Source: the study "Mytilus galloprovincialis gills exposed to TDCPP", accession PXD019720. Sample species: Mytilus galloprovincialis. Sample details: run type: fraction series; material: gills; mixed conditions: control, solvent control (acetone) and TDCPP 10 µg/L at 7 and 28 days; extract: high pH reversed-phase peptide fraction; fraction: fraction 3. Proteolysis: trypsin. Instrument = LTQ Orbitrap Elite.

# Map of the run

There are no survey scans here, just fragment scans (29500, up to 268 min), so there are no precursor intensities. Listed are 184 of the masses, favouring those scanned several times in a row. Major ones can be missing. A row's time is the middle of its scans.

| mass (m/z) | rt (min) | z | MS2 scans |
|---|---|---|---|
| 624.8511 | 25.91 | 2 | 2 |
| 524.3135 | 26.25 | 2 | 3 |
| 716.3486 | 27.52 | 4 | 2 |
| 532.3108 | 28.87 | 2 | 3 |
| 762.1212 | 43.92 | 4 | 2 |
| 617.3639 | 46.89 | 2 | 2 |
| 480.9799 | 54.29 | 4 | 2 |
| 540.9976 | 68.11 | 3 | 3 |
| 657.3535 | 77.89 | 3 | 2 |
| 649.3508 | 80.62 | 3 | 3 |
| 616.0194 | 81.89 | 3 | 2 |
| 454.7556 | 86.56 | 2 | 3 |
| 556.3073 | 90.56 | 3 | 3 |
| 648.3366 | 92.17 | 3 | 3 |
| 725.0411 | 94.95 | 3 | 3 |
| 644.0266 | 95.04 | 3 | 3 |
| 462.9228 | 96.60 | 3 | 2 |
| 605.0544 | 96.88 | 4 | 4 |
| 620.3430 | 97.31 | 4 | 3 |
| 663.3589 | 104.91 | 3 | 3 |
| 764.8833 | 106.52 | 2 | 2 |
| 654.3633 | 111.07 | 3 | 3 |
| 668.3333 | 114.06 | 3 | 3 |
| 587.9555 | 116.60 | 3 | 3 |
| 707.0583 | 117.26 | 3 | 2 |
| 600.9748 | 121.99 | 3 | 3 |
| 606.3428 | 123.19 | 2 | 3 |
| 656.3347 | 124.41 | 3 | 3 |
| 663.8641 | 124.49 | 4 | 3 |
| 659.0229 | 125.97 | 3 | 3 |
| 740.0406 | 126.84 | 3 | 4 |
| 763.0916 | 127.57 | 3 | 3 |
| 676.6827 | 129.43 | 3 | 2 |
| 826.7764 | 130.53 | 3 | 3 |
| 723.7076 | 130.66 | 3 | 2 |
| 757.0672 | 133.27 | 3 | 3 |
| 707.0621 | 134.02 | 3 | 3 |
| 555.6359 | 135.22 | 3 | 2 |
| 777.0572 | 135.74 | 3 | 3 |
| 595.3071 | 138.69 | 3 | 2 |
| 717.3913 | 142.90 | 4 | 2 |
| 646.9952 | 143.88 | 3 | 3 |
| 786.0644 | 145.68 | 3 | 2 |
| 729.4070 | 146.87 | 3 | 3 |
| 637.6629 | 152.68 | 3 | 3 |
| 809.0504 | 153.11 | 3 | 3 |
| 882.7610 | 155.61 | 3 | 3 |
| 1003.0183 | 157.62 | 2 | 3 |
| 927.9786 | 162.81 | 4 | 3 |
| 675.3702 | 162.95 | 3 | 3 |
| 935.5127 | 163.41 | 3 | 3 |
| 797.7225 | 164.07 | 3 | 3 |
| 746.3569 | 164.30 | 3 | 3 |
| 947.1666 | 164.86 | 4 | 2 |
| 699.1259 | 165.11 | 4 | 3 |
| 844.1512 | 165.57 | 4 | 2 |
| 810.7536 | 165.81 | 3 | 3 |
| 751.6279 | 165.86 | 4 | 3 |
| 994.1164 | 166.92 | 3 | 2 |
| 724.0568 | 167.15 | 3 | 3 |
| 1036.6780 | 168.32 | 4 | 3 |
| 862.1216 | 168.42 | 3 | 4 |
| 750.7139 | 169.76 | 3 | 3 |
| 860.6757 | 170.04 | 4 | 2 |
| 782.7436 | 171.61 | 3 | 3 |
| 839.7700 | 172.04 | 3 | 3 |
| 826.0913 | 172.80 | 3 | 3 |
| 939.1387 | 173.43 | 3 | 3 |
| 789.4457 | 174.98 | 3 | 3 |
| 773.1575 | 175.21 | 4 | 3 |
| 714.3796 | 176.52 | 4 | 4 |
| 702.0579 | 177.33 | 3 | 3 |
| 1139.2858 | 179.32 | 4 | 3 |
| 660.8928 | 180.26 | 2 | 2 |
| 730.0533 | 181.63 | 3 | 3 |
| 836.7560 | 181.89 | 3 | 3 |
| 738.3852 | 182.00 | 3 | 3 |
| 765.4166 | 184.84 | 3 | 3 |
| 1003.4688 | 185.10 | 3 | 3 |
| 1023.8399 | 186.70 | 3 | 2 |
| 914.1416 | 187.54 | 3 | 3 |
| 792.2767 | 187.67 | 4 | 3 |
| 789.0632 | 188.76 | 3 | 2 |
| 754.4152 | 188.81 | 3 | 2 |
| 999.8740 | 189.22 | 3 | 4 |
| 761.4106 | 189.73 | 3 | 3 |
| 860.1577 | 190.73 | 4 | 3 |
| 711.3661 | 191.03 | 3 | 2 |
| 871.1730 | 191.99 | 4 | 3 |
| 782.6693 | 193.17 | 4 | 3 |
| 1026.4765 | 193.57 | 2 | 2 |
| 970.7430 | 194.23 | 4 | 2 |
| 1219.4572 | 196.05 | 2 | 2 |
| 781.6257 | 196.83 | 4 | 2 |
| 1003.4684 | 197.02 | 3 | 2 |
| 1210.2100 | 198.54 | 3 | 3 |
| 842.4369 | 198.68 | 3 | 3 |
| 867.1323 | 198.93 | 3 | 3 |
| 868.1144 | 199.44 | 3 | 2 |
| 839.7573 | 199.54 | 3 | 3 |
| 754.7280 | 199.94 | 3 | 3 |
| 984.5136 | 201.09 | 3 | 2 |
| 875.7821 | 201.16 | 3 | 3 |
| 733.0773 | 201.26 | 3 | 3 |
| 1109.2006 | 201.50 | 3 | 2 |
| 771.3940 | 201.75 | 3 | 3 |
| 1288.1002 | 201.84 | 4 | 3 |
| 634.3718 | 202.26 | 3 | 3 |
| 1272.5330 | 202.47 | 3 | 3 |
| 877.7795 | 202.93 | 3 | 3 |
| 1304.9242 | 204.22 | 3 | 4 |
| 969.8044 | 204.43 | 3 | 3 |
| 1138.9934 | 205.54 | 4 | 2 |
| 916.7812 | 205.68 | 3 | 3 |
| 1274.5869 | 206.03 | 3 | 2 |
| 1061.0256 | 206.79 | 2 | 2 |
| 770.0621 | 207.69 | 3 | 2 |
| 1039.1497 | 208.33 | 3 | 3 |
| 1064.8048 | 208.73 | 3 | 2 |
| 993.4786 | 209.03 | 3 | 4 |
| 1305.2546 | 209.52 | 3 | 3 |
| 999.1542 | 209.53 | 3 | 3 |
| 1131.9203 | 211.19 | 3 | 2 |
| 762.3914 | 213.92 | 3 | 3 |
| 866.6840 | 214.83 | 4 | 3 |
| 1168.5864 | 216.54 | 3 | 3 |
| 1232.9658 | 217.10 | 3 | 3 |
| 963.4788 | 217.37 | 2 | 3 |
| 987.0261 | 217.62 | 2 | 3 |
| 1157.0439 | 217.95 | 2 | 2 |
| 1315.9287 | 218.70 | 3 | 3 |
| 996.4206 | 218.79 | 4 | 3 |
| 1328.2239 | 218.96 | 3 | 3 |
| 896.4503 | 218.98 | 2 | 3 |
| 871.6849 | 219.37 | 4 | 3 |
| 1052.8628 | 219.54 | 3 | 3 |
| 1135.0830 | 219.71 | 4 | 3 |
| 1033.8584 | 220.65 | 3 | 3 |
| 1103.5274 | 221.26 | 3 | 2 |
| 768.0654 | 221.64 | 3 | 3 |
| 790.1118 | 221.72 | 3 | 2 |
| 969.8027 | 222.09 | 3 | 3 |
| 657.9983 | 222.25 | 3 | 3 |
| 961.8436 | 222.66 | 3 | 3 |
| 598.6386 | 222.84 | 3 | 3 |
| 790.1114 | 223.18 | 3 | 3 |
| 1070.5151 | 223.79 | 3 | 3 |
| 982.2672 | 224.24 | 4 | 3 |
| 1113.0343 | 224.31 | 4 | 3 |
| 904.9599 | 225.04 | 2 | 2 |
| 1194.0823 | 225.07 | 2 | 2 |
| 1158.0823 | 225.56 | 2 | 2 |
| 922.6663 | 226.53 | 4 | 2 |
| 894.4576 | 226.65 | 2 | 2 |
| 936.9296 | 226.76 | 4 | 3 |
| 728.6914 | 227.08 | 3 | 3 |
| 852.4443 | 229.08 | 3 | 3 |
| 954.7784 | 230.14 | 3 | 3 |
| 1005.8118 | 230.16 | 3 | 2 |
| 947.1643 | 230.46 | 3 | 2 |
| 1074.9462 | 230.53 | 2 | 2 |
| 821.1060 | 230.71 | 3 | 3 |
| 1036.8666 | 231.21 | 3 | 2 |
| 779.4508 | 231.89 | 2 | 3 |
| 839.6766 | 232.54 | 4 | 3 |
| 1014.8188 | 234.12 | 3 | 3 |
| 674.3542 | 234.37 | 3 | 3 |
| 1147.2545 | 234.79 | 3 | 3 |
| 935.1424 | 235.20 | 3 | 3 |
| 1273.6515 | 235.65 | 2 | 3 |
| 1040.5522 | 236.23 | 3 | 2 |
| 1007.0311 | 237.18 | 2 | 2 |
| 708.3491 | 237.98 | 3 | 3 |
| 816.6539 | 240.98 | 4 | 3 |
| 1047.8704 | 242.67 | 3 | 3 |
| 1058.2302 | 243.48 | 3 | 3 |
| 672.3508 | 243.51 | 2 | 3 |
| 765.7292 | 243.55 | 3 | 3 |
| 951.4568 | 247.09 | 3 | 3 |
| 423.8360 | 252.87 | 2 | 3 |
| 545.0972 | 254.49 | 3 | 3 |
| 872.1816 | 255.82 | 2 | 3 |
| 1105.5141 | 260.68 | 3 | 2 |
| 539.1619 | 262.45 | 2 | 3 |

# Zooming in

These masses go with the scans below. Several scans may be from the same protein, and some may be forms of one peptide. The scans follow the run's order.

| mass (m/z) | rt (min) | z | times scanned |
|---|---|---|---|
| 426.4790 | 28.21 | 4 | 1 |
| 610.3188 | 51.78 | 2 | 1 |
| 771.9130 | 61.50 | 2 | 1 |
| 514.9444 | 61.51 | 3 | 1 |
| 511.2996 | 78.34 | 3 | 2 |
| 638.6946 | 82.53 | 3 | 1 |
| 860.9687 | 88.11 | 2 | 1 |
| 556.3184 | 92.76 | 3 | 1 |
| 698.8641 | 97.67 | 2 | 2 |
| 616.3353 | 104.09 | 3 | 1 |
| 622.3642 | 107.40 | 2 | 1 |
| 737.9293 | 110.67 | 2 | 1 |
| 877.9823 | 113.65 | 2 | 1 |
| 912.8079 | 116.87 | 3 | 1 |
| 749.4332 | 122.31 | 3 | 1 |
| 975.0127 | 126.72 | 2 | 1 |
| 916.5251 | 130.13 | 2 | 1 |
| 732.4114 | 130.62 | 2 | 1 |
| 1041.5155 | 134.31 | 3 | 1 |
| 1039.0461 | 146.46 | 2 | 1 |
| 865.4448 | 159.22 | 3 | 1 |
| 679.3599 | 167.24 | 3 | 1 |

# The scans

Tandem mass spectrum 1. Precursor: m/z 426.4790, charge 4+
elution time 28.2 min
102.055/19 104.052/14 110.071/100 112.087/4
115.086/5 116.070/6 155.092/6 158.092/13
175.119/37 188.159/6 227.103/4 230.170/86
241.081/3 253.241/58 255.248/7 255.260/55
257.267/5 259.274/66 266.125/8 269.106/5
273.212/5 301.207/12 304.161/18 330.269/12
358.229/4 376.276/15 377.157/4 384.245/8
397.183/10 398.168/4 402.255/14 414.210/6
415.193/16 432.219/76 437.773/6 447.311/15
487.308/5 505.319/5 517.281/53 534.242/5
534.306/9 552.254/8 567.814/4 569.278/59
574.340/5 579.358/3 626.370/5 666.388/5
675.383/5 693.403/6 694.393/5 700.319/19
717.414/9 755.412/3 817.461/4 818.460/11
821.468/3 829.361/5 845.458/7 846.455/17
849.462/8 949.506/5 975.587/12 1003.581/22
What each peak is: 175.119 -> y_1, 304.161 -> y_2, 432.219 -> y_3, 569.278 -> y_4, 700.319 -> y_5, 829.361 -> y_6, 301.207 -> b_1, 402.255 -> b_2, 517.281 -> b_3, 437.773 -> b_4²⁺, 1003.581 -> b_5, 567.814 -> b_6²⁺, 158.092 -> y_1-NH3, 414.210 -> y_3-H2O, 552.254 -> y_4-NH3, 384.245 -> b_2-H2O, 273.212 -> a_1, 975.587 -> a_5, 266.125 -> HQ internal, 269.106 -> MH internal, 487.308 -> K[TMT6plex]E internal, 574.340 -> TDK[TMT6plex] internal, 755.412 -> K[TMT6plex]EMH internal, 102.055 -> Imm-E, 104.052 -> Imm-M, 110.071 -> Imm-H, 112.087 -> Imm-R-NH3, 230.170 -> cleaved tag
Leading candidate: [TMT6plex]-ATDK[TMT6plex]EMHQER (very high, 99%)
Protein: EML-like second beta-propeller domain-containing protein (MGAL_10B092170B, A0A8B6GWZ7)

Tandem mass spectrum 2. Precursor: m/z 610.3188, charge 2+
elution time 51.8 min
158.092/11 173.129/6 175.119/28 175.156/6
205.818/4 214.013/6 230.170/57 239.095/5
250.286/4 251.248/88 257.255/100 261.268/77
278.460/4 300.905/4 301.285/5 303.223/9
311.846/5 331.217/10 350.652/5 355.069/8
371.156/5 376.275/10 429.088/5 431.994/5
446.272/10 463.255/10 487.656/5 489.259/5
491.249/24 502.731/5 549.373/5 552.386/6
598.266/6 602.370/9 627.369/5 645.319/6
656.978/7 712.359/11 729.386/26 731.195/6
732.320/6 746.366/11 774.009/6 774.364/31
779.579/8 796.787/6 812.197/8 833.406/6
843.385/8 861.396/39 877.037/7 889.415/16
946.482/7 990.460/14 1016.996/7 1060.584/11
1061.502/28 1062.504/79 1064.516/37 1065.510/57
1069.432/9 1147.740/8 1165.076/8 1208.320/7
What each peak is: 175.119 -> y_1, 446.272 -> y_4, 729.386 -> y_7, 889.415 -> y_8, 331.217 -> b_1, 491.249 -> b_2, 645.319 -> b_4, 774.364 -> b_5, 861.396 -> b_6, 158.092 -> y_1-NH3, 712.359 -> y_7-NH3, 843.385 -> b_6-H2O, 303.223 -> a_1, 463.255 -> a_2, 746.366 -> a_5, 833.406 -> a_6, 371.156 -> PGES internal, 230.170 -> cleaved tag
Leading candidate: [TMT6plex]-TC[Carbamidomethyl]PGESLAR (very high, 99%)
Protein: Cytochrome P450, family 2, subfamily J (MGAL_10B006431, A0A8B6BHW6)

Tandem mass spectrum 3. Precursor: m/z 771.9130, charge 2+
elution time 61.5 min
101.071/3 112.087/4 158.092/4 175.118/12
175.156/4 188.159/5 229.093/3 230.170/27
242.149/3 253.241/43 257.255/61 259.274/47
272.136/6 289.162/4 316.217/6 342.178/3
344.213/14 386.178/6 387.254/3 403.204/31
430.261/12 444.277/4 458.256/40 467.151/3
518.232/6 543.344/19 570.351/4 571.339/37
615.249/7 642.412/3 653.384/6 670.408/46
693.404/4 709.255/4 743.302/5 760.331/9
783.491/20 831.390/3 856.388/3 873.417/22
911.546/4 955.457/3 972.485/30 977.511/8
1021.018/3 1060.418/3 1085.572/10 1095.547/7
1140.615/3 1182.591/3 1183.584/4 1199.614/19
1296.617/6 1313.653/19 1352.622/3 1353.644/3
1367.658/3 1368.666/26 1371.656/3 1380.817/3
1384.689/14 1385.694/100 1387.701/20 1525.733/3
What each peak is: 175.118 -> y_1, 289.162 -> y_2, 403.204 -> y_3, 518.232 -> y_4, 760.331 -> y_6, 873.417 -> y_7, 972.485 -> y_8, 1085.572 -> y_9, 1199.614 -> y_10, 344.213 -> b_1, 458.256 -> b_2, 571.339 -> b_3, 670.408 -> b_4, 783.491 -> b_5, 911.546 -> b_6, 1140.615 -> b_8, 158.092 -> y_1-NH3, 272.136 -> y_2-NH3, 386.178 -> y_3-NH3, 615.249 -> y_5-NH3, 743.302 -> y_6-NH3, 856.388 -> y_7-NH3, 955.457 -> y_8-NH3, 1182.591 -> y_10-NH3, 653.384 -> b_4-NH3, 316.217 -> a_1, 430.261 -> a_2, 543.344 -> a_3, 642.412 -> a_4, 229.093 -> NN internal, 242.149 -> IQ internal, 101.071 -> Imm-Q, 112.087 -> Imm-R-NH3, 230.170 -> cleaved tag, 1183.584 -> y_10-NH3 iso1
Leading candidate: [TMT6plex]-NNIVIQNDNNR (very high, 99%)
Protein: Endoplasmic reticulum chaperone BIP (MGAL_10B043700, A0A8B6DZ82)

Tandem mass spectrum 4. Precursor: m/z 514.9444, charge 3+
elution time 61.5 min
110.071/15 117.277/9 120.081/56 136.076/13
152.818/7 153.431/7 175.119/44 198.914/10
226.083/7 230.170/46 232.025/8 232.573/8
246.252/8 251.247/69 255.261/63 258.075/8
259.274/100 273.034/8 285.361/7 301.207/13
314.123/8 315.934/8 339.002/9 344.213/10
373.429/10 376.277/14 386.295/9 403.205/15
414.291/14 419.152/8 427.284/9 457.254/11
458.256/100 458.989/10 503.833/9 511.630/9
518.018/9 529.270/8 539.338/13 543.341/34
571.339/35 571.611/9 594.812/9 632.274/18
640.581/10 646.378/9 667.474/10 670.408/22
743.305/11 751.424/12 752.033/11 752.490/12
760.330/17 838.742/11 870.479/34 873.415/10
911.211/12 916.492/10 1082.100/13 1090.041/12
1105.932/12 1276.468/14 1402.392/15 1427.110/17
The same neutral mass as scan 3, in a different charge state and at about the same time. Shared peaks include that scan's b_1, b_2, b_3, b_4, y_1, y_3, y_6 and y_7.
What each peak is: 175.119 -> y_1, 403.205 -> y_3, 632.274 -> y_5, 760.330 -> y_6, 873.415 -> y_7, 344.213 -> b_1, 458.256 -> b_2, 571.339 -> b_3, 670.408 -> b_4, 743.305 -> y_6-NH3, 543.341 -> a_3, 230.170 -> cleaved tag
Leading candidate: [TMT6plex]-NNIVIQNDNNR (very high, 99%)
Protein: Endoplasmic reticulum chaperone BIP (MGAL_10B043700, A0A8B6DZ82)

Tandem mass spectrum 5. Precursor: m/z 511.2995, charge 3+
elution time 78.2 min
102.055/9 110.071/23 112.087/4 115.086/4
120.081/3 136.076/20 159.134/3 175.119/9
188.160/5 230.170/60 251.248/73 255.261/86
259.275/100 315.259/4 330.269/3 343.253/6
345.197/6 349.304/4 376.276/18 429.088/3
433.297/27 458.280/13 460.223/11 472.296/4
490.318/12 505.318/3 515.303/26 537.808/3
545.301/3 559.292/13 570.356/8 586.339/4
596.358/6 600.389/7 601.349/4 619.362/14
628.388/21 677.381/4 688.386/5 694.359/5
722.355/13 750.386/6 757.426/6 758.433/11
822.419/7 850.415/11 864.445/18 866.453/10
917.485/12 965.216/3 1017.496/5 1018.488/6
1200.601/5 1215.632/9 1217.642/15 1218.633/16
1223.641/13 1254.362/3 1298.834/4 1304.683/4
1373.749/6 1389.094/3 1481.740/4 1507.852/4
What each peak is: 376.276 -> y_1, 490.318 -> y_2, 619.362 -> y_3, 537.808 -> y_7²⁺, 343.253 -> b_1, 458.280 -> b_2, 515.303 -> b_3, 628.388 -> b_4, 757.426 -> b_5, 601.349 -> y_3-H2O, 758.433 -> y_4-NH3, 315.259 -> a_1, 600.389 -> a_4, 102.055 -> Imm-E, 112.087 -> Imm-R-NH3, 230.170 -> cleaved tag
Leading candidate: [TMT6plex]-IDGLERENK[TMT6plex] (very high, 99%)
Protein: Short-chain collagen C4-like (MGAL_10B013661, A0A8B6FC70)

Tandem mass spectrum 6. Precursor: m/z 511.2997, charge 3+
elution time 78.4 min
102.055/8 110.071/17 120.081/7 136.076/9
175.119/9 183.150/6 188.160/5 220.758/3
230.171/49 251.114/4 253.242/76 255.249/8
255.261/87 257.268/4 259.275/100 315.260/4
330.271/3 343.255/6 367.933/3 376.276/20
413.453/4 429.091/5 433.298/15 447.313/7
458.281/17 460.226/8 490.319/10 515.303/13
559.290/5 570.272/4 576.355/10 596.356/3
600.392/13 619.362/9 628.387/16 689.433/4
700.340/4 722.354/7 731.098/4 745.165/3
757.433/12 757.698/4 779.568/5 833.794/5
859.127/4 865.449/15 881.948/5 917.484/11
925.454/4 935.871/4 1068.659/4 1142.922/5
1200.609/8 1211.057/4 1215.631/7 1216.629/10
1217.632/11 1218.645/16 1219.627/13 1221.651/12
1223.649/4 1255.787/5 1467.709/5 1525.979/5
Same precursor as scan 5 and at about the same time. The peaks in common include that scan's b_1, b_2, b_3, b_4, b_5, y_1, y_2 and y_3.
What each peak is: 376.276 -> y_1, 490.319 -> y_2, 619.362 -> y_3, 343.255 -> b_1, 458.281 -> b_2, 515.303 -> b_3, 628.387 -> b_4, 757.433 -> b_5, 315.260 -> a_1, 600.392 -> a_4, 102.055 -> Imm-E, 230.171 -> cleaved tag
Leading candidate: [TMT6plex]-IDGLERENK[TMT6plex] (high, 90%)
Protein: Short-chain collagen C4-like (MGAL_10B013661, A0A8B6FC70)

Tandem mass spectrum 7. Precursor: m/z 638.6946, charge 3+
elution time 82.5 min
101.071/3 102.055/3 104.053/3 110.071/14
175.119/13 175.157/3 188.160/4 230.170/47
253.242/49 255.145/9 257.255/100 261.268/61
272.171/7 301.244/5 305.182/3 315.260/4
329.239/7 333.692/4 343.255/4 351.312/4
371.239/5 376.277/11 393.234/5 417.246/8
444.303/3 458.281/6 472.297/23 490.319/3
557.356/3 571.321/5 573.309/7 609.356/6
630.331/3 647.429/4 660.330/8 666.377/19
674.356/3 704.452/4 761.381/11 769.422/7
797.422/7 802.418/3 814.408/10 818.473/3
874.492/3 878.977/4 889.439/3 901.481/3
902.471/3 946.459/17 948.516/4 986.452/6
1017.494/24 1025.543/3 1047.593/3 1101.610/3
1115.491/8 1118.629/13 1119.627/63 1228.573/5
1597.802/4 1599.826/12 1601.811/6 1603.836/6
What each peak is: 175.119 -> y_1, 272.171 -> y_2, 371.239 -> y_3, 571.321 -> y_5, 814.408 -> y_7, 986.452 -> y_9, 1115.491 -> y_10, 1228.573 -> y_11, 329.239 -> b_1, 255.145 -> y_2-NH3, 301.244 -> a_1, 102.055 -> Imm-E, 230.170 -> cleaved tag
Leading candidate: [TMT6plex]-VK[TMT6plex]IEGDNEAEVPR (high, 90%)
Protein: Fragile X mental retardation protein (MGAL_10B073588, A0A8B6G7G7)

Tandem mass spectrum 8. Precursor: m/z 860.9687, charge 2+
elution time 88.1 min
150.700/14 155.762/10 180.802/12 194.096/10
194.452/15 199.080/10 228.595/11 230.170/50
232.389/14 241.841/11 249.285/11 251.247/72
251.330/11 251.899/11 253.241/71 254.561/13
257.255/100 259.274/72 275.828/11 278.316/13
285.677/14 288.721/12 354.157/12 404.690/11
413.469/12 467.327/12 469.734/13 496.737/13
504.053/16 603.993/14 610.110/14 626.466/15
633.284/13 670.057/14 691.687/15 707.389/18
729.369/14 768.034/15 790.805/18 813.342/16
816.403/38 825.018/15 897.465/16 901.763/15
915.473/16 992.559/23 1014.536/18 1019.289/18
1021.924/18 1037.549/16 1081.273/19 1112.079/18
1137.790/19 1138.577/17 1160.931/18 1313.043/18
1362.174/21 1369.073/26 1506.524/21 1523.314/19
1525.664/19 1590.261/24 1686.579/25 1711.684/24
What each peak is: 707.389 -> y_4, 992.559 -> y_7, 729.369 -> b_4, 816.403 -> b_5, 915.473 -> b_6, 1014.536 -> b_7, 897.465 -> b_6-H2O, 230.170 -> cleaved tag
Leading candidate: [TMT6plex]-NQEQSVVMEAK[TMT6plex] (high, 90%)
Protein: Aminopeptidase (MGAL_10B019629, A0A8B6D196)

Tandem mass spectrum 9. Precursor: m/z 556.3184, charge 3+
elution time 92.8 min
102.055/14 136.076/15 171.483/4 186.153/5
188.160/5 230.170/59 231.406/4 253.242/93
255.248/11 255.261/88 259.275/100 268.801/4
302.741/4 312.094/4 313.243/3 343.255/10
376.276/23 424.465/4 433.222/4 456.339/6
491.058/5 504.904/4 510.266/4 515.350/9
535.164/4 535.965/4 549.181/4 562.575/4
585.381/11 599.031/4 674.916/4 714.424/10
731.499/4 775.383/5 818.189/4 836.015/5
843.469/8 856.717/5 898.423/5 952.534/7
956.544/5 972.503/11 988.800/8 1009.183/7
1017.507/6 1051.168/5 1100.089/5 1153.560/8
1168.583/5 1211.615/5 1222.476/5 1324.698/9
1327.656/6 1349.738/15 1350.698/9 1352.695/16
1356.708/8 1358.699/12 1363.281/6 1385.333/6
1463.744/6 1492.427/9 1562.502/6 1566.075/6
What each peak is: 376.276 -> y_1, 1211.615 -> y_7, 1324.698 -> y_8, 343.255 -> b_1, 456.339 -> b_2, 585.381 -> b_3, 714.424 -> b_4, 843.469 -> b_5, 972.503 -> b_6, 515.350 -> y_2-NH3, 102.055 -> Imm-E, 136.076 -> Imm-Y, 230.170 -> cleaved tag
Leading candidate: [TMT6plex]-ILEEEEYRK[TMT6plex] (very high, 99%)
Protein: Protein FAM161A (MGAL_10B076631, A0A8B6CW84)

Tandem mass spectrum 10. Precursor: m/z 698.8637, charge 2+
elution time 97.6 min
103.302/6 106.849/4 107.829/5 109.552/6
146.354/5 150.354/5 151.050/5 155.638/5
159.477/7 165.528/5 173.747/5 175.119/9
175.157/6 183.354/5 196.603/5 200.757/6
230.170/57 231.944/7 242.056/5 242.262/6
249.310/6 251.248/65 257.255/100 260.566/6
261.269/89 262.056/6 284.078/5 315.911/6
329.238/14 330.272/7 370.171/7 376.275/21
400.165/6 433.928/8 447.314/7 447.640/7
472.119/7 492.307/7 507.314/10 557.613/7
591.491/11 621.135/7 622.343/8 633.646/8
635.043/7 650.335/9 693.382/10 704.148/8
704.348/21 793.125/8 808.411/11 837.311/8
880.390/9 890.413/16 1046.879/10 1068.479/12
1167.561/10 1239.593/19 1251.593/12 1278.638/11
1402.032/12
What each peak is: 376.275 -> y_1, 507.314 -> y_2, 622.343 -> y_3, 693.382 -> y_4, 808.411 -> y_5, 1068.479 -> y_7, 329.238 -> b_1, 704.348 -> b_4, 890.413 -> b_6, 230.170 -> cleaved tag
Leading candidate: [TMT6plex]-VMEDADMK[TMT6plex] (very high, 99%)
Protein: Endoplasmic reticulum chaperone BIP (MGAL_10B043700, A0A8B6DZ82)

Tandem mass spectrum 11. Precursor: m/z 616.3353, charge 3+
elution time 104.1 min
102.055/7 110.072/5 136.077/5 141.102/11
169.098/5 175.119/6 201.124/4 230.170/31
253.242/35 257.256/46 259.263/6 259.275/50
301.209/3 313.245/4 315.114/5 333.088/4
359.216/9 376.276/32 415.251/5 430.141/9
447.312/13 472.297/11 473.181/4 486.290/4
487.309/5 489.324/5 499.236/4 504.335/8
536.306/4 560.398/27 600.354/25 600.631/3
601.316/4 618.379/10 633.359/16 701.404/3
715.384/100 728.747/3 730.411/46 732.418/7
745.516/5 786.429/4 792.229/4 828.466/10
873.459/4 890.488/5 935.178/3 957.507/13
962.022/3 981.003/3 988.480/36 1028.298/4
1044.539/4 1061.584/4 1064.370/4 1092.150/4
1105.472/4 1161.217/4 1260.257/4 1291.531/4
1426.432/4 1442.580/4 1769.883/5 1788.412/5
What each peak is: 376.276 -> y_1, 504.335 -> y_2, 618.379 -> y_3, 732.418 -> y_4, 890.488 -> y_6, 359.216 -> b_1, 472.297 -> b_2, 600.354 -> b_3, 715.384 -> b_4, 828.466 -> b_5, 957.507 -> b_6, 1044.539 -> b_7, 487.309 -> y_2-NH3, 786.429 -> y_5-NH3, 873.459 -> y_6-NH3, 102.055 -> Imm-E, 230.170 -> cleaved tag
Leading candidate: [TMT6plex]-ELQDLESANNQK[TMT6plex] (very high, 99%)
Protein: EML-like second beta-propeller domain-containing protein (MGAL_10B092170B, A0A8B6GWZ7)

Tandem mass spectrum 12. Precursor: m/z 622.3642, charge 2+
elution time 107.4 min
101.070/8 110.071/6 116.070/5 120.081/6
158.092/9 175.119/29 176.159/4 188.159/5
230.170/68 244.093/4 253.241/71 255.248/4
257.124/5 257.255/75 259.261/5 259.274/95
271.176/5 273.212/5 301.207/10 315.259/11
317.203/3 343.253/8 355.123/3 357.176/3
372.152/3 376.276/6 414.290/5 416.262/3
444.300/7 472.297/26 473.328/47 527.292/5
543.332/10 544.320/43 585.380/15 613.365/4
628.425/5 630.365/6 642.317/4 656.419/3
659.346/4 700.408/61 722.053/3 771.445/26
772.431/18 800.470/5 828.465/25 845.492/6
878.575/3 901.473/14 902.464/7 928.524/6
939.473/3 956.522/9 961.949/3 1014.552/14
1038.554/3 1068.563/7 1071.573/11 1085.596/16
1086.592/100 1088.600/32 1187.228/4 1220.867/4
What each peak is: 175.119 -> y_1, 416.262 -> y_3, 544.320 -> y_4, 659.346 -> y_5, 772.431 -> y_6, 901.473 -> y_7, 343.253 -> b_1, 472.297 -> b_2, 585.380 -> b_3, 700.408 -> b_4, 828.465 -> b_5, 956.522 -> b_6, 158.092 -> y_1-NH3, 271.176 -> y_2-NH3, 527.292 -> y_4-NH3, 642.317 -> y_5-NH3, 315.259 -> a_1, 444.300 -> a_2, 800.470 -> a_5, 928.524 -> a_6, 357.176 -> IDQ internal, 372.152 -> DQQ internal, 101.070 -> Imm-Q, 230.170 -> cleaved tag
Leading candidate: [TMT6plex]-LEIDQQLR (very high, 99%)
Protein: Fragile X mental retardation protein (MGAL_10B073588, A0A8B6G7G7)

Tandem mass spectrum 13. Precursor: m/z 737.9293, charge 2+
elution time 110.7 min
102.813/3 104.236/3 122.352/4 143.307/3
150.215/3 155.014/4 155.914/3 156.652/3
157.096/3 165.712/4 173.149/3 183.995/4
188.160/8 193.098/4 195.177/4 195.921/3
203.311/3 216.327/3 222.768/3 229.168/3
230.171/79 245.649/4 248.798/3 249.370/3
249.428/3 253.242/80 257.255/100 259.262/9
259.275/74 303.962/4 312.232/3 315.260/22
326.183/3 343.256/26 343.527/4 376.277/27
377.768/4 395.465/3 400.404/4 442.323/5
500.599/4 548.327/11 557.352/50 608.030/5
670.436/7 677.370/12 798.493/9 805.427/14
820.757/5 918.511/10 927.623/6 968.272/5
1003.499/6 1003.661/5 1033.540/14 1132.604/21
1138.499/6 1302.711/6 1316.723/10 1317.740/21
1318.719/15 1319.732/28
What each peak is: 376.277 -> y_1, 548.327 -> y_3, 677.370 -> y_4, 805.427 -> y_5, 918.511 -> y_6, 1033.540 -> y_7, 1132.604 -> y_8, 343.256 -> b_1, 442.323 -> b_2, 557.352 -> b_3, 670.436 -> b_4, 798.493 -> b_5, 315.260 -> a_1, 230.171 -> cleaved tag
Leading candidate: [TMT6plex]-IVDIQEGDK[TMT6plex] (very high, 99%)
Protein: Omega-crystallin (MGAL_10B023521, A0A8B6GKQ4)

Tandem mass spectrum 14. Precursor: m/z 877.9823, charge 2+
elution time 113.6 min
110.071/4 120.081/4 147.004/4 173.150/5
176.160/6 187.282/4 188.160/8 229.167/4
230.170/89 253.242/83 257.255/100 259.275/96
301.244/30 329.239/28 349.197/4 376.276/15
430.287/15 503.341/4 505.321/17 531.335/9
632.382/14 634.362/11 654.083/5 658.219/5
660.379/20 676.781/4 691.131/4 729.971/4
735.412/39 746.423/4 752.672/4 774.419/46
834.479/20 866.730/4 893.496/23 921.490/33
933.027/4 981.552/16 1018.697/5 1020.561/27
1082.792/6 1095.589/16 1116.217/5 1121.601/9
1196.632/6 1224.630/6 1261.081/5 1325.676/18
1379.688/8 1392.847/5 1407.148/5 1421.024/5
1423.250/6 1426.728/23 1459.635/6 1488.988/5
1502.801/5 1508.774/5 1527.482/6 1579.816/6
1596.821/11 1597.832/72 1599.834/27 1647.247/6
What each peak is: 376.276 -> y_1, 505.321 -> y_2, 634.362 -> y_3, 735.412 -> y_4, 834.479 -> y_5, 981.552 -> y_6, 1095.589 -> y_7, 1224.630 -> y_8, 1325.676 -> y_9, 1426.728 -> y_10, 329.239 -> b_1, 430.287 -> b_2, 531.335 -> b_3, 660.379 -> b_4, 774.419 -> b_5, 921.490 -> b_6, 1020.561 -> b_7, 1121.601 -> b_8, 1379.688 -> b_10, 301.244 -> a_1, 503.341 -> a_3, 632.382 -> a_4, 746.423 -> a_5, 893.496 -> a_6, 120.081 -> Imm-F, 230.170 -> cleaved tag
Leading candidate: [TMT6plex]-VTTENFVTEEK[TMT6plex] (very high, 99%)
Protein: Aminopeptidase (MGAL_10B019629, A0A8B6D196)

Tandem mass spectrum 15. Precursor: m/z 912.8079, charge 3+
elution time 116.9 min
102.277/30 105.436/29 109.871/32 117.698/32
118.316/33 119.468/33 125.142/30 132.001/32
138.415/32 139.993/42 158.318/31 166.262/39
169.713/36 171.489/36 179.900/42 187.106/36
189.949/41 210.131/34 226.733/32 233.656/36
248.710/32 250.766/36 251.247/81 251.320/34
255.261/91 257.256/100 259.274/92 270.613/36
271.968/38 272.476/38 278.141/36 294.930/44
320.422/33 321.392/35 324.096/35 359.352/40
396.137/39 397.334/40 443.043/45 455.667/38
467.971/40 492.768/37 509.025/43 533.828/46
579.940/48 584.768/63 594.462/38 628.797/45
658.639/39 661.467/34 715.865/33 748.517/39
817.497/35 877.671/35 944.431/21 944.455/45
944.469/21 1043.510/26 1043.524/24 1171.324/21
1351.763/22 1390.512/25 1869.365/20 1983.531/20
What each peak is: 817.497 -> y_6, 1351.763 -> y_11, 944.455 -> b_6, 1043.524 -> b_7
Leading candidate: [TMT6plex]-EVQDNEVPSSAPQPPDPSSAVK[TMT6plex] (low, 60%)
Protein: DEP domain-containing protein (MGAL_10B033962, A0A8B6E0F9), if the peptide is right

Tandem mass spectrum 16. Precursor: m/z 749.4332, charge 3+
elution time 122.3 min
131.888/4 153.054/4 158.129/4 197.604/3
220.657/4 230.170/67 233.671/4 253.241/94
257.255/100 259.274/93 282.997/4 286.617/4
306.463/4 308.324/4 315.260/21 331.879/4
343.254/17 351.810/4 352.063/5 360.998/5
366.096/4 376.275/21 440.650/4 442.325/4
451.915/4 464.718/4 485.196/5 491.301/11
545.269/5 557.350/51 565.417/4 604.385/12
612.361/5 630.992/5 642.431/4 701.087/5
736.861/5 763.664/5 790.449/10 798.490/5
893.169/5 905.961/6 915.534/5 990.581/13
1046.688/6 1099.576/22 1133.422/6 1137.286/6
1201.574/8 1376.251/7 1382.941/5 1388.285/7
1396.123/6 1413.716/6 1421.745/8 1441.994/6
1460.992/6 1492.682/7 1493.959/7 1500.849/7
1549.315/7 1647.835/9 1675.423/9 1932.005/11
Against scan 13, the neutral mass is about 771.43 Da heavier. The peaks in common include scan 13's b_1, b_2, b_3, b_5 and y_1.
What each peak is: 376.275 -> y_1, 491.301 -> y_2, 604.385 -> y_3, 790.449 -> y_5, 343.254 -> b_1, 442.325 -> b_2, 557.350 -> b_3, 798.490 -> b_5, 1099.576 -> b_8, 315.260 -> a_1, 230.170 -> cleaved tag
Leading candidate: [TMT6plex]-IVDIQEGDK[TMT6plex]ADIDK[TMT6plex] (very high, 99%)
Protein: Omega-crystallin (MGAL_10B023521, A0A8B6GKQ4)

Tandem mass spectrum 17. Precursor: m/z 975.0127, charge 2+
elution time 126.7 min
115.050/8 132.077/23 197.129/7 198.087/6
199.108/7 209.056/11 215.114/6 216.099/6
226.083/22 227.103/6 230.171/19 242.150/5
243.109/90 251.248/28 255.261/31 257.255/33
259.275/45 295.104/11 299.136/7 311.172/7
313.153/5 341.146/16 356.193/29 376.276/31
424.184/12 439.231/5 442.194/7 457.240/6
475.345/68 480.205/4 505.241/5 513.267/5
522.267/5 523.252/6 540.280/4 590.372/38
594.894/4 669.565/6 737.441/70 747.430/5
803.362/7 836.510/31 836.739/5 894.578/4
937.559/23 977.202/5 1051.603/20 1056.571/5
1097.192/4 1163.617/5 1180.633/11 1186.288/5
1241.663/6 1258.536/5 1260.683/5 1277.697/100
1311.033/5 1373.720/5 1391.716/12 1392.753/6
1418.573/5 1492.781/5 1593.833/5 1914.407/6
What each peak is: 376.276 -> y_1, 475.345 -> y_2, 590.372 -> y_3, 737.441 -> y_4, 836.510 -> y_5, 937.559 -> y_6, 1051.603 -> y_7, 1180.633 -> y_8, 1277.697 -> y_9, 1492.781 -> y_11, 1593.833 -> y_12, 243.109 -> b_2, 356.193 -> b_3, 457.240 -> b_4, 1163.617 -> y_8-NH3, 1373.720 -> y_10-H2O, 226.083 -> b_2-NH3, 439.231 -> b_4-H2O, 540.280 -> b_5-H2O, 215.114 -> a_2, 198.087 -> TN-H2O internal, 199.108 -> PE-CO internal, 216.099 -> TN internal, 227.103 -> PE internal, 242.150 -> QL internal, 313.153 -> TNP internal, 341.146 -> NPE internal, 442.194 -> TNPE internal, 230.171 -> cleaved tag
Leading candidate: NQLTTNPENTVFDVK[TMT6plex] (very high, 99%)
Protein: Endoplasmic reticulum chaperone BIP (MGAL_10B043700, A0A8B6DZ82)

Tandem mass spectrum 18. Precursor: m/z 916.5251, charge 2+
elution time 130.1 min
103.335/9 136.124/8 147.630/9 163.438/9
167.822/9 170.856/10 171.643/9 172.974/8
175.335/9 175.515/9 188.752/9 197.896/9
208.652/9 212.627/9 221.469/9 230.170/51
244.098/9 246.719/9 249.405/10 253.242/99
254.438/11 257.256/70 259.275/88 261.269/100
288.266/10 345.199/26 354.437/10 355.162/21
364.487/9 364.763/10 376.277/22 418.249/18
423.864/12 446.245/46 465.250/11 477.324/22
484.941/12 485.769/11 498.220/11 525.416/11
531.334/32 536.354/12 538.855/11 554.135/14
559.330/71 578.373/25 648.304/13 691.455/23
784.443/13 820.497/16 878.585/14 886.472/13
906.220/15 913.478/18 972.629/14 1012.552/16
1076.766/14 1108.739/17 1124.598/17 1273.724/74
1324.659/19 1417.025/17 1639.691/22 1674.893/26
What each peak is: 376.277 -> y_1, 477.324 -> y_2, 578.373 -> y_3, 691.455 -> y_4, 820.497 -> y_5, 1273.724 -> y_9, 345.199 -> b_1, 446.245 -> b_2, 559.330 -> b_3, 784.443 -> b_5, 913.478 -> b_6, 1012.552 -> b_7, 418.249 -> a_2, 531.334 -> a_3, 355.162 -> PQE internal, 230.170 -> cleaved tag
Leading candidate: [TMT6plex]-DTLPQEVELTTK[TMT6plex] (very high, 99%)
Protein: 20S proteasome subunit alpha 6 (MGAL_10B032993, A0A8B6FIC7)

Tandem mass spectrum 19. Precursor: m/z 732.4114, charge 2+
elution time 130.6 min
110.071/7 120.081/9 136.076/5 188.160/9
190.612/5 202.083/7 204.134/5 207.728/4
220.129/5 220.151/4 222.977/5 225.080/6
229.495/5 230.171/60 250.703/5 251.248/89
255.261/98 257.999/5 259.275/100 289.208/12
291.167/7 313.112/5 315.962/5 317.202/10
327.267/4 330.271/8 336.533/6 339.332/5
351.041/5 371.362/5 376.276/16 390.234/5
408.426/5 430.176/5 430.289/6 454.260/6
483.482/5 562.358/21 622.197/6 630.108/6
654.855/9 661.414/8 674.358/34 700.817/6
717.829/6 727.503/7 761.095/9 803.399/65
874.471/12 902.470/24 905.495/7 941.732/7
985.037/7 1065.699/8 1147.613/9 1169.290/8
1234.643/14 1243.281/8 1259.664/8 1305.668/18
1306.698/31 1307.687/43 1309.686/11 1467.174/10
What each peak is: 376.276 -> y_1, 562.358 -> y_2, 905.495 -> y_5, 1147.613 -> y_7, 317.202 -> b_1, 430.289 -> b_2, 674.358 -> b_4, 803.399 -> b_5, 902.470 -> b_6, 289.208 -> a_1, 874.471 -> a_6, 230.171 -> cleaved tag
Leading candidate: [TMT6plex]-SLEDEVWK[TMT6plex] (very high, 99%)
Protein: Protein FAM161A (MGAL_10B076631, A0A8B6CW84)

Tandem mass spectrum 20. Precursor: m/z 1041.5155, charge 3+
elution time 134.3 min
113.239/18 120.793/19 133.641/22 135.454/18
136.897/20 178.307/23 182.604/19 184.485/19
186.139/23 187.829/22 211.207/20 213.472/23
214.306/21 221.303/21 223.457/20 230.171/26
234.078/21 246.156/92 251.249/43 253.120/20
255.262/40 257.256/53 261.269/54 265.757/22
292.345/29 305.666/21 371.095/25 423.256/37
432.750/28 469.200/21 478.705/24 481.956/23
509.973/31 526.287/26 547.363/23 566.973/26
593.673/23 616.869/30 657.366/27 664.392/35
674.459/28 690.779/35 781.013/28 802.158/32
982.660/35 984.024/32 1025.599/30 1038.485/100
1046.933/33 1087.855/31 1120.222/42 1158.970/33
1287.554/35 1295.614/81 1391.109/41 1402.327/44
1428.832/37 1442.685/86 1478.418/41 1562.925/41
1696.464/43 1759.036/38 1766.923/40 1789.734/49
What each peak is: 246.156 -> y_2, 1038.485 -> y_9, 1295.614 -> y_12, 1442.685 -> y_13, 674.459 -> b_2, 1025.599 -> b_5, 230.171 -> cleaved tag
Leading candidate: [TMT6plex]-SK[TMT6plex]YTSPDGEEQFSAVTQFEATDAR (high, 90%)
Protein: Aminopeptidase (MGAL_10B019629, A0A8B6D196)

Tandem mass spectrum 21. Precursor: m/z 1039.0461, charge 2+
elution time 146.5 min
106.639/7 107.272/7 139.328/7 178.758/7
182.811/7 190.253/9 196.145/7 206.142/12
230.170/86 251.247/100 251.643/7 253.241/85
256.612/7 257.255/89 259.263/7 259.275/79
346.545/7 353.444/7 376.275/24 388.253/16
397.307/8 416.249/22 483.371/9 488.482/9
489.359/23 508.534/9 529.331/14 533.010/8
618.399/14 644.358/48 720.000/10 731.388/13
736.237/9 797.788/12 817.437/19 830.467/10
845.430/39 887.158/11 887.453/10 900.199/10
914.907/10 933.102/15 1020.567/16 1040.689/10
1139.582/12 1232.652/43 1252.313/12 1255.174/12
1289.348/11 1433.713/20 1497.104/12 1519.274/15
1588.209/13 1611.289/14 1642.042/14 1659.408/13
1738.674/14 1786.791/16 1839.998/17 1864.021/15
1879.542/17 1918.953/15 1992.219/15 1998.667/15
What each peak is: 376.275 -> y_1, 489.359 -> y_2, 618.399 -> y_3, 1020.567 -> y_7, 1232.652 -> y_9, 1433.713 -> y_11, 416.249 -> b_1, 529.331 -> b_2, 644.358 -> b_3, 731.388 -> b_4, 845.430 -> b_5, 388.253 -> a_1, 817.437 -> a_5, 230.170 -> cleaved tag
Leading candidate: [TMT6plex]-WLDSNPDATTEELK[TMT6plex] (very high, 99%)
Protein: Endoplasmic reticulum chaperone BIP (MGAL_10B043700, A0A8B6DZ82)

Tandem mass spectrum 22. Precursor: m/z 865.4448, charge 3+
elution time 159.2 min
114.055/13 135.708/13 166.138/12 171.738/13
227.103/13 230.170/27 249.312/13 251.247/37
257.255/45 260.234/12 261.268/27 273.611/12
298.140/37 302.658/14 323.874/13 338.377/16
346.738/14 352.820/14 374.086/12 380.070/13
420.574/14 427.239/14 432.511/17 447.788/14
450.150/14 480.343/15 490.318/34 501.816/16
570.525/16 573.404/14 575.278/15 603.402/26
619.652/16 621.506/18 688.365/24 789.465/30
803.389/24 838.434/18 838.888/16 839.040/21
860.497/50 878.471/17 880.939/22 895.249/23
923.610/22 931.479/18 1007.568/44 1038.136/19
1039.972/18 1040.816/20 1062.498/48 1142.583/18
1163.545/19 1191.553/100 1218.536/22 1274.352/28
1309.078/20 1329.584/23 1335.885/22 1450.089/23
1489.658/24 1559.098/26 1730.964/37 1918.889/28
What each peak is: 490.318 -> y_2, 603.402 -> y_3, 789.465 -> y_5, 860.497 -> y_6, 1007.568 -> y_7, 575.278 -> b_3, 688.365 -> b_4, 803.389 -> b_5, 1062.498 -> b_8, 1191.553 -> b_9, 298.140 -> AEP internal, 230.170 -> cleaved tag
Leading candidate: [TMT6plex]-ANC[Carbamidomethyl]IDSTAEPEAVFAGELNK[TMT6plex] (very high, 99%)
Protein: rRNA 2'-O-methyltransferase fibrillarin (MGAL_10B073723, A0A8B6ENU1)

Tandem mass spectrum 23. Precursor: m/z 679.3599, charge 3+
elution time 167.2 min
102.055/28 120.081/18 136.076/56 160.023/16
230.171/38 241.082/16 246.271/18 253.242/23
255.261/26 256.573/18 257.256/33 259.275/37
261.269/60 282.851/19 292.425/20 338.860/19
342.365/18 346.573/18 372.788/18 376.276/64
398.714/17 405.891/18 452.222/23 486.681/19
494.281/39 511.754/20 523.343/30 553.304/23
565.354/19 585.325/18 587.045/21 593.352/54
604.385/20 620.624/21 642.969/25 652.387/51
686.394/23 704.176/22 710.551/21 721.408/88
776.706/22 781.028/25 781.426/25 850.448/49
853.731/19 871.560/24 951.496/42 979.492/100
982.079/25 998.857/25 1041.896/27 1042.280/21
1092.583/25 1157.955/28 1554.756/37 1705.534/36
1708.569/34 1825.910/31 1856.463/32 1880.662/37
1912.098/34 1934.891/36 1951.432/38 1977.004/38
What each peak is: 376.276 -> y_1, 523.343 -> y_2, 652.387 -> y_3, 781.426 -> y_4, 494.281 -> b_2, 593.352 -> b_3, 721.408 -> b_4, 850.448 -> b_5, 979.492 -> b_6, 1092.583 -> b_7, 565.354 -> a_3, 951.496 -> a_6, 102.055 -> Imm-E, 120.081 -> Imm-F, 136.076 -> Imm-Y, 230.171 -> cleaved tag
Leading candidate: [TMT6plex]-TYVQEEIYEEFK[TMT6plex] (very high, 99%)
Protein: Omega-crystallin (MGAL_10B023521, A0A8B6GKQ4)

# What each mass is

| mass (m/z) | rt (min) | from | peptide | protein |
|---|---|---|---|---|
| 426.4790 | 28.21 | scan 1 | [TMT6plex]-ATDK[TMT6plex]EMHQER | EML-like second beta-propeller domain-containing protein (A0A8B6GWZ7) |
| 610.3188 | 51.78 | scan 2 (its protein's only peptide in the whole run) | [TMT6plex]-TC[Carbamidomethyl]PGESLAR | Cytochrome P450, family 2, subfamily J (A0A8B6BHW6) (rests on one peptide) |
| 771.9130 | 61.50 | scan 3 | [TMT6plex]-NNIVIQNDNNR | Endoplasmic reticulum chaperone BIP (A0A8B6DZ82) |
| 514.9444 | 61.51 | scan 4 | [TMT6plex]-NNIVIQNDNNR | Endoplasmic reticulum chaperone BIP (A0A8B6DZ82) |
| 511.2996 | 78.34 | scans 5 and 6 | [TMT6plex]-IDGLERENK[TMT6plex] | Short-chain collagen C4-like (A0A8B6FC70) |
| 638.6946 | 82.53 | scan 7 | [TMT6plex]-VK[TMT6plex]IEGDNEAEVPR | Fragile X mental retardation protein (A0A8B6G7G7) |
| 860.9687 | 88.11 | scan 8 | [TMT6plex]-NQEQSVVMEAK[TMT6plex] | Aminopeptidase (A0A8B6D196) |
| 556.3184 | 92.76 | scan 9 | [TMT6plex]-ILEEEEYRK[TMT6plex] | Protein FAM161A (A0A8B6CW84) |
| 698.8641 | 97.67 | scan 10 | [TMT6plex]-VMEDADMK[TMT6plex] | Endoplasmic reticulum chaperone BIP (A0A8B6DZ82) |
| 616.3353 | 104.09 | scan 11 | [TMT6plex]-ELQDLESANNQK[TMT6plex] | EML-like second beta-propeller domain-containing protein (A0A8B6GWZ7) |
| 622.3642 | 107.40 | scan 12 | [TMT6plex]-LEIDQQLR | Fragile X mental retardation protein (A0A8B6G7G7) |
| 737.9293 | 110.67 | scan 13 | [TMT6plex]-IVDIQEGDK[TMT6plex] | Omega-crystallin (A0A8B6GKQ4) |
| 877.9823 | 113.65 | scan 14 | [TMT6plex]-VTTENFVTEEK[TMT6plex] | Aminopeptidase (A0A8B6D196) |
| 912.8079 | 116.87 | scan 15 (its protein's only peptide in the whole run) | [TMT6plex]-EVQDNEVPSSAPQPPDPSSAVK[TMT6plex] (uncertain) | DEP domain-containing protein (A0A8B6E0F9), if the peptide is right (rests on one peptide) |
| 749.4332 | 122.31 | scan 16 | [TMT6plex]-IVDIQEGDK[TMT6plex]ADIDK[TMT6plex] | Omega-crystallin (A0A8B6GKQ4) |
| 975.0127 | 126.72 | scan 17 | NQLTTNPENTVFDVK[TMT6plex] | Endoplasmic reticulum chaperone BIP (A0A8B6DZ82) |
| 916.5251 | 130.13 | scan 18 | [TMT6plex]-DTLPQEVELTTK[TMT6plex] | 20S proteasome subunit alpha 6 (A0A8B6FIC7) |
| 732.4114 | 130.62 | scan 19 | [TMT6plex]-SLEDEVWK[TMT6plex] | Protein FAM161A (A0A8B6CW84) |
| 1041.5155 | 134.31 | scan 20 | [TMT6plex]-SK[TMT6plex]YTSPDGEEQFSAVTQFEATDAR | Aminopeptidase (A0A8B6D196) |
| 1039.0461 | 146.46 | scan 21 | [TMT6plex]-WLDSNPDATTEELK[TMT6plex] | Endoplasmic reticulum chaperone BIP (A0A8B6DZ82) |
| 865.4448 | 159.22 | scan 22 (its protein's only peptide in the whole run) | [TMT6plex]-ANC[Carbamidomethyl]IDSTAEPEAVFAGELNK[TMT6plex] | rRNA 2'-O-methyltransferase fibrillarin (A0A8B6ENU1) (rests on one peptide) |
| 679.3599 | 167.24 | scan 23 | [TMT6plex]-TYVQEEIYEEFK[TMT6plex] | Omega-crystallin (A0A8B6GKQ4) |

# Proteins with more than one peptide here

- Scans 1 and 11: 2 peptides of EML-like second beta-propeller domain-containing protein (MGAL_10B092170B, A0A8B6GWZ7). These scans cover residues 812-823 and 1067-1076 of its 1274 residues.
- Scans 3, 4, 10, 17 and 21: 4 peptides of Endoplasmic reticulum chaperone BIP (MGAL_10B043700, A0A8B6DZ82). These scans cover residues 133-147, 395-402, 572-582 and 654-667 of its 712 residues.
- Scans 7 and 12: 2 peptides of Fragile X mental retardation protein (MGAL_10B073588, A0A8B6G7G7). These scans cover residues 317-329 and 376-383 of its 681 residues.
- Scans 8, 14 and 20: 3 peptides of Aminopeptidase (MGAL_10B019629, A0A8B6D196). These scans cover residues 189-212, 743-753 and 879-889 of its 939 residues.
- Scans 9 and 19: 2 peptides of Protein FAM161A (MGAL_10B076631, A0A8B6CW84). These scans cover residues 208-215 and 430-438 of its 733 residues.
- Scans 13, 16 and 23: 3 peptides of Omega-crystallin (MGAL_10B023521, A0A8B6GKQ4). These scans cover residues 43-56 and 303-314 of its 540 residues.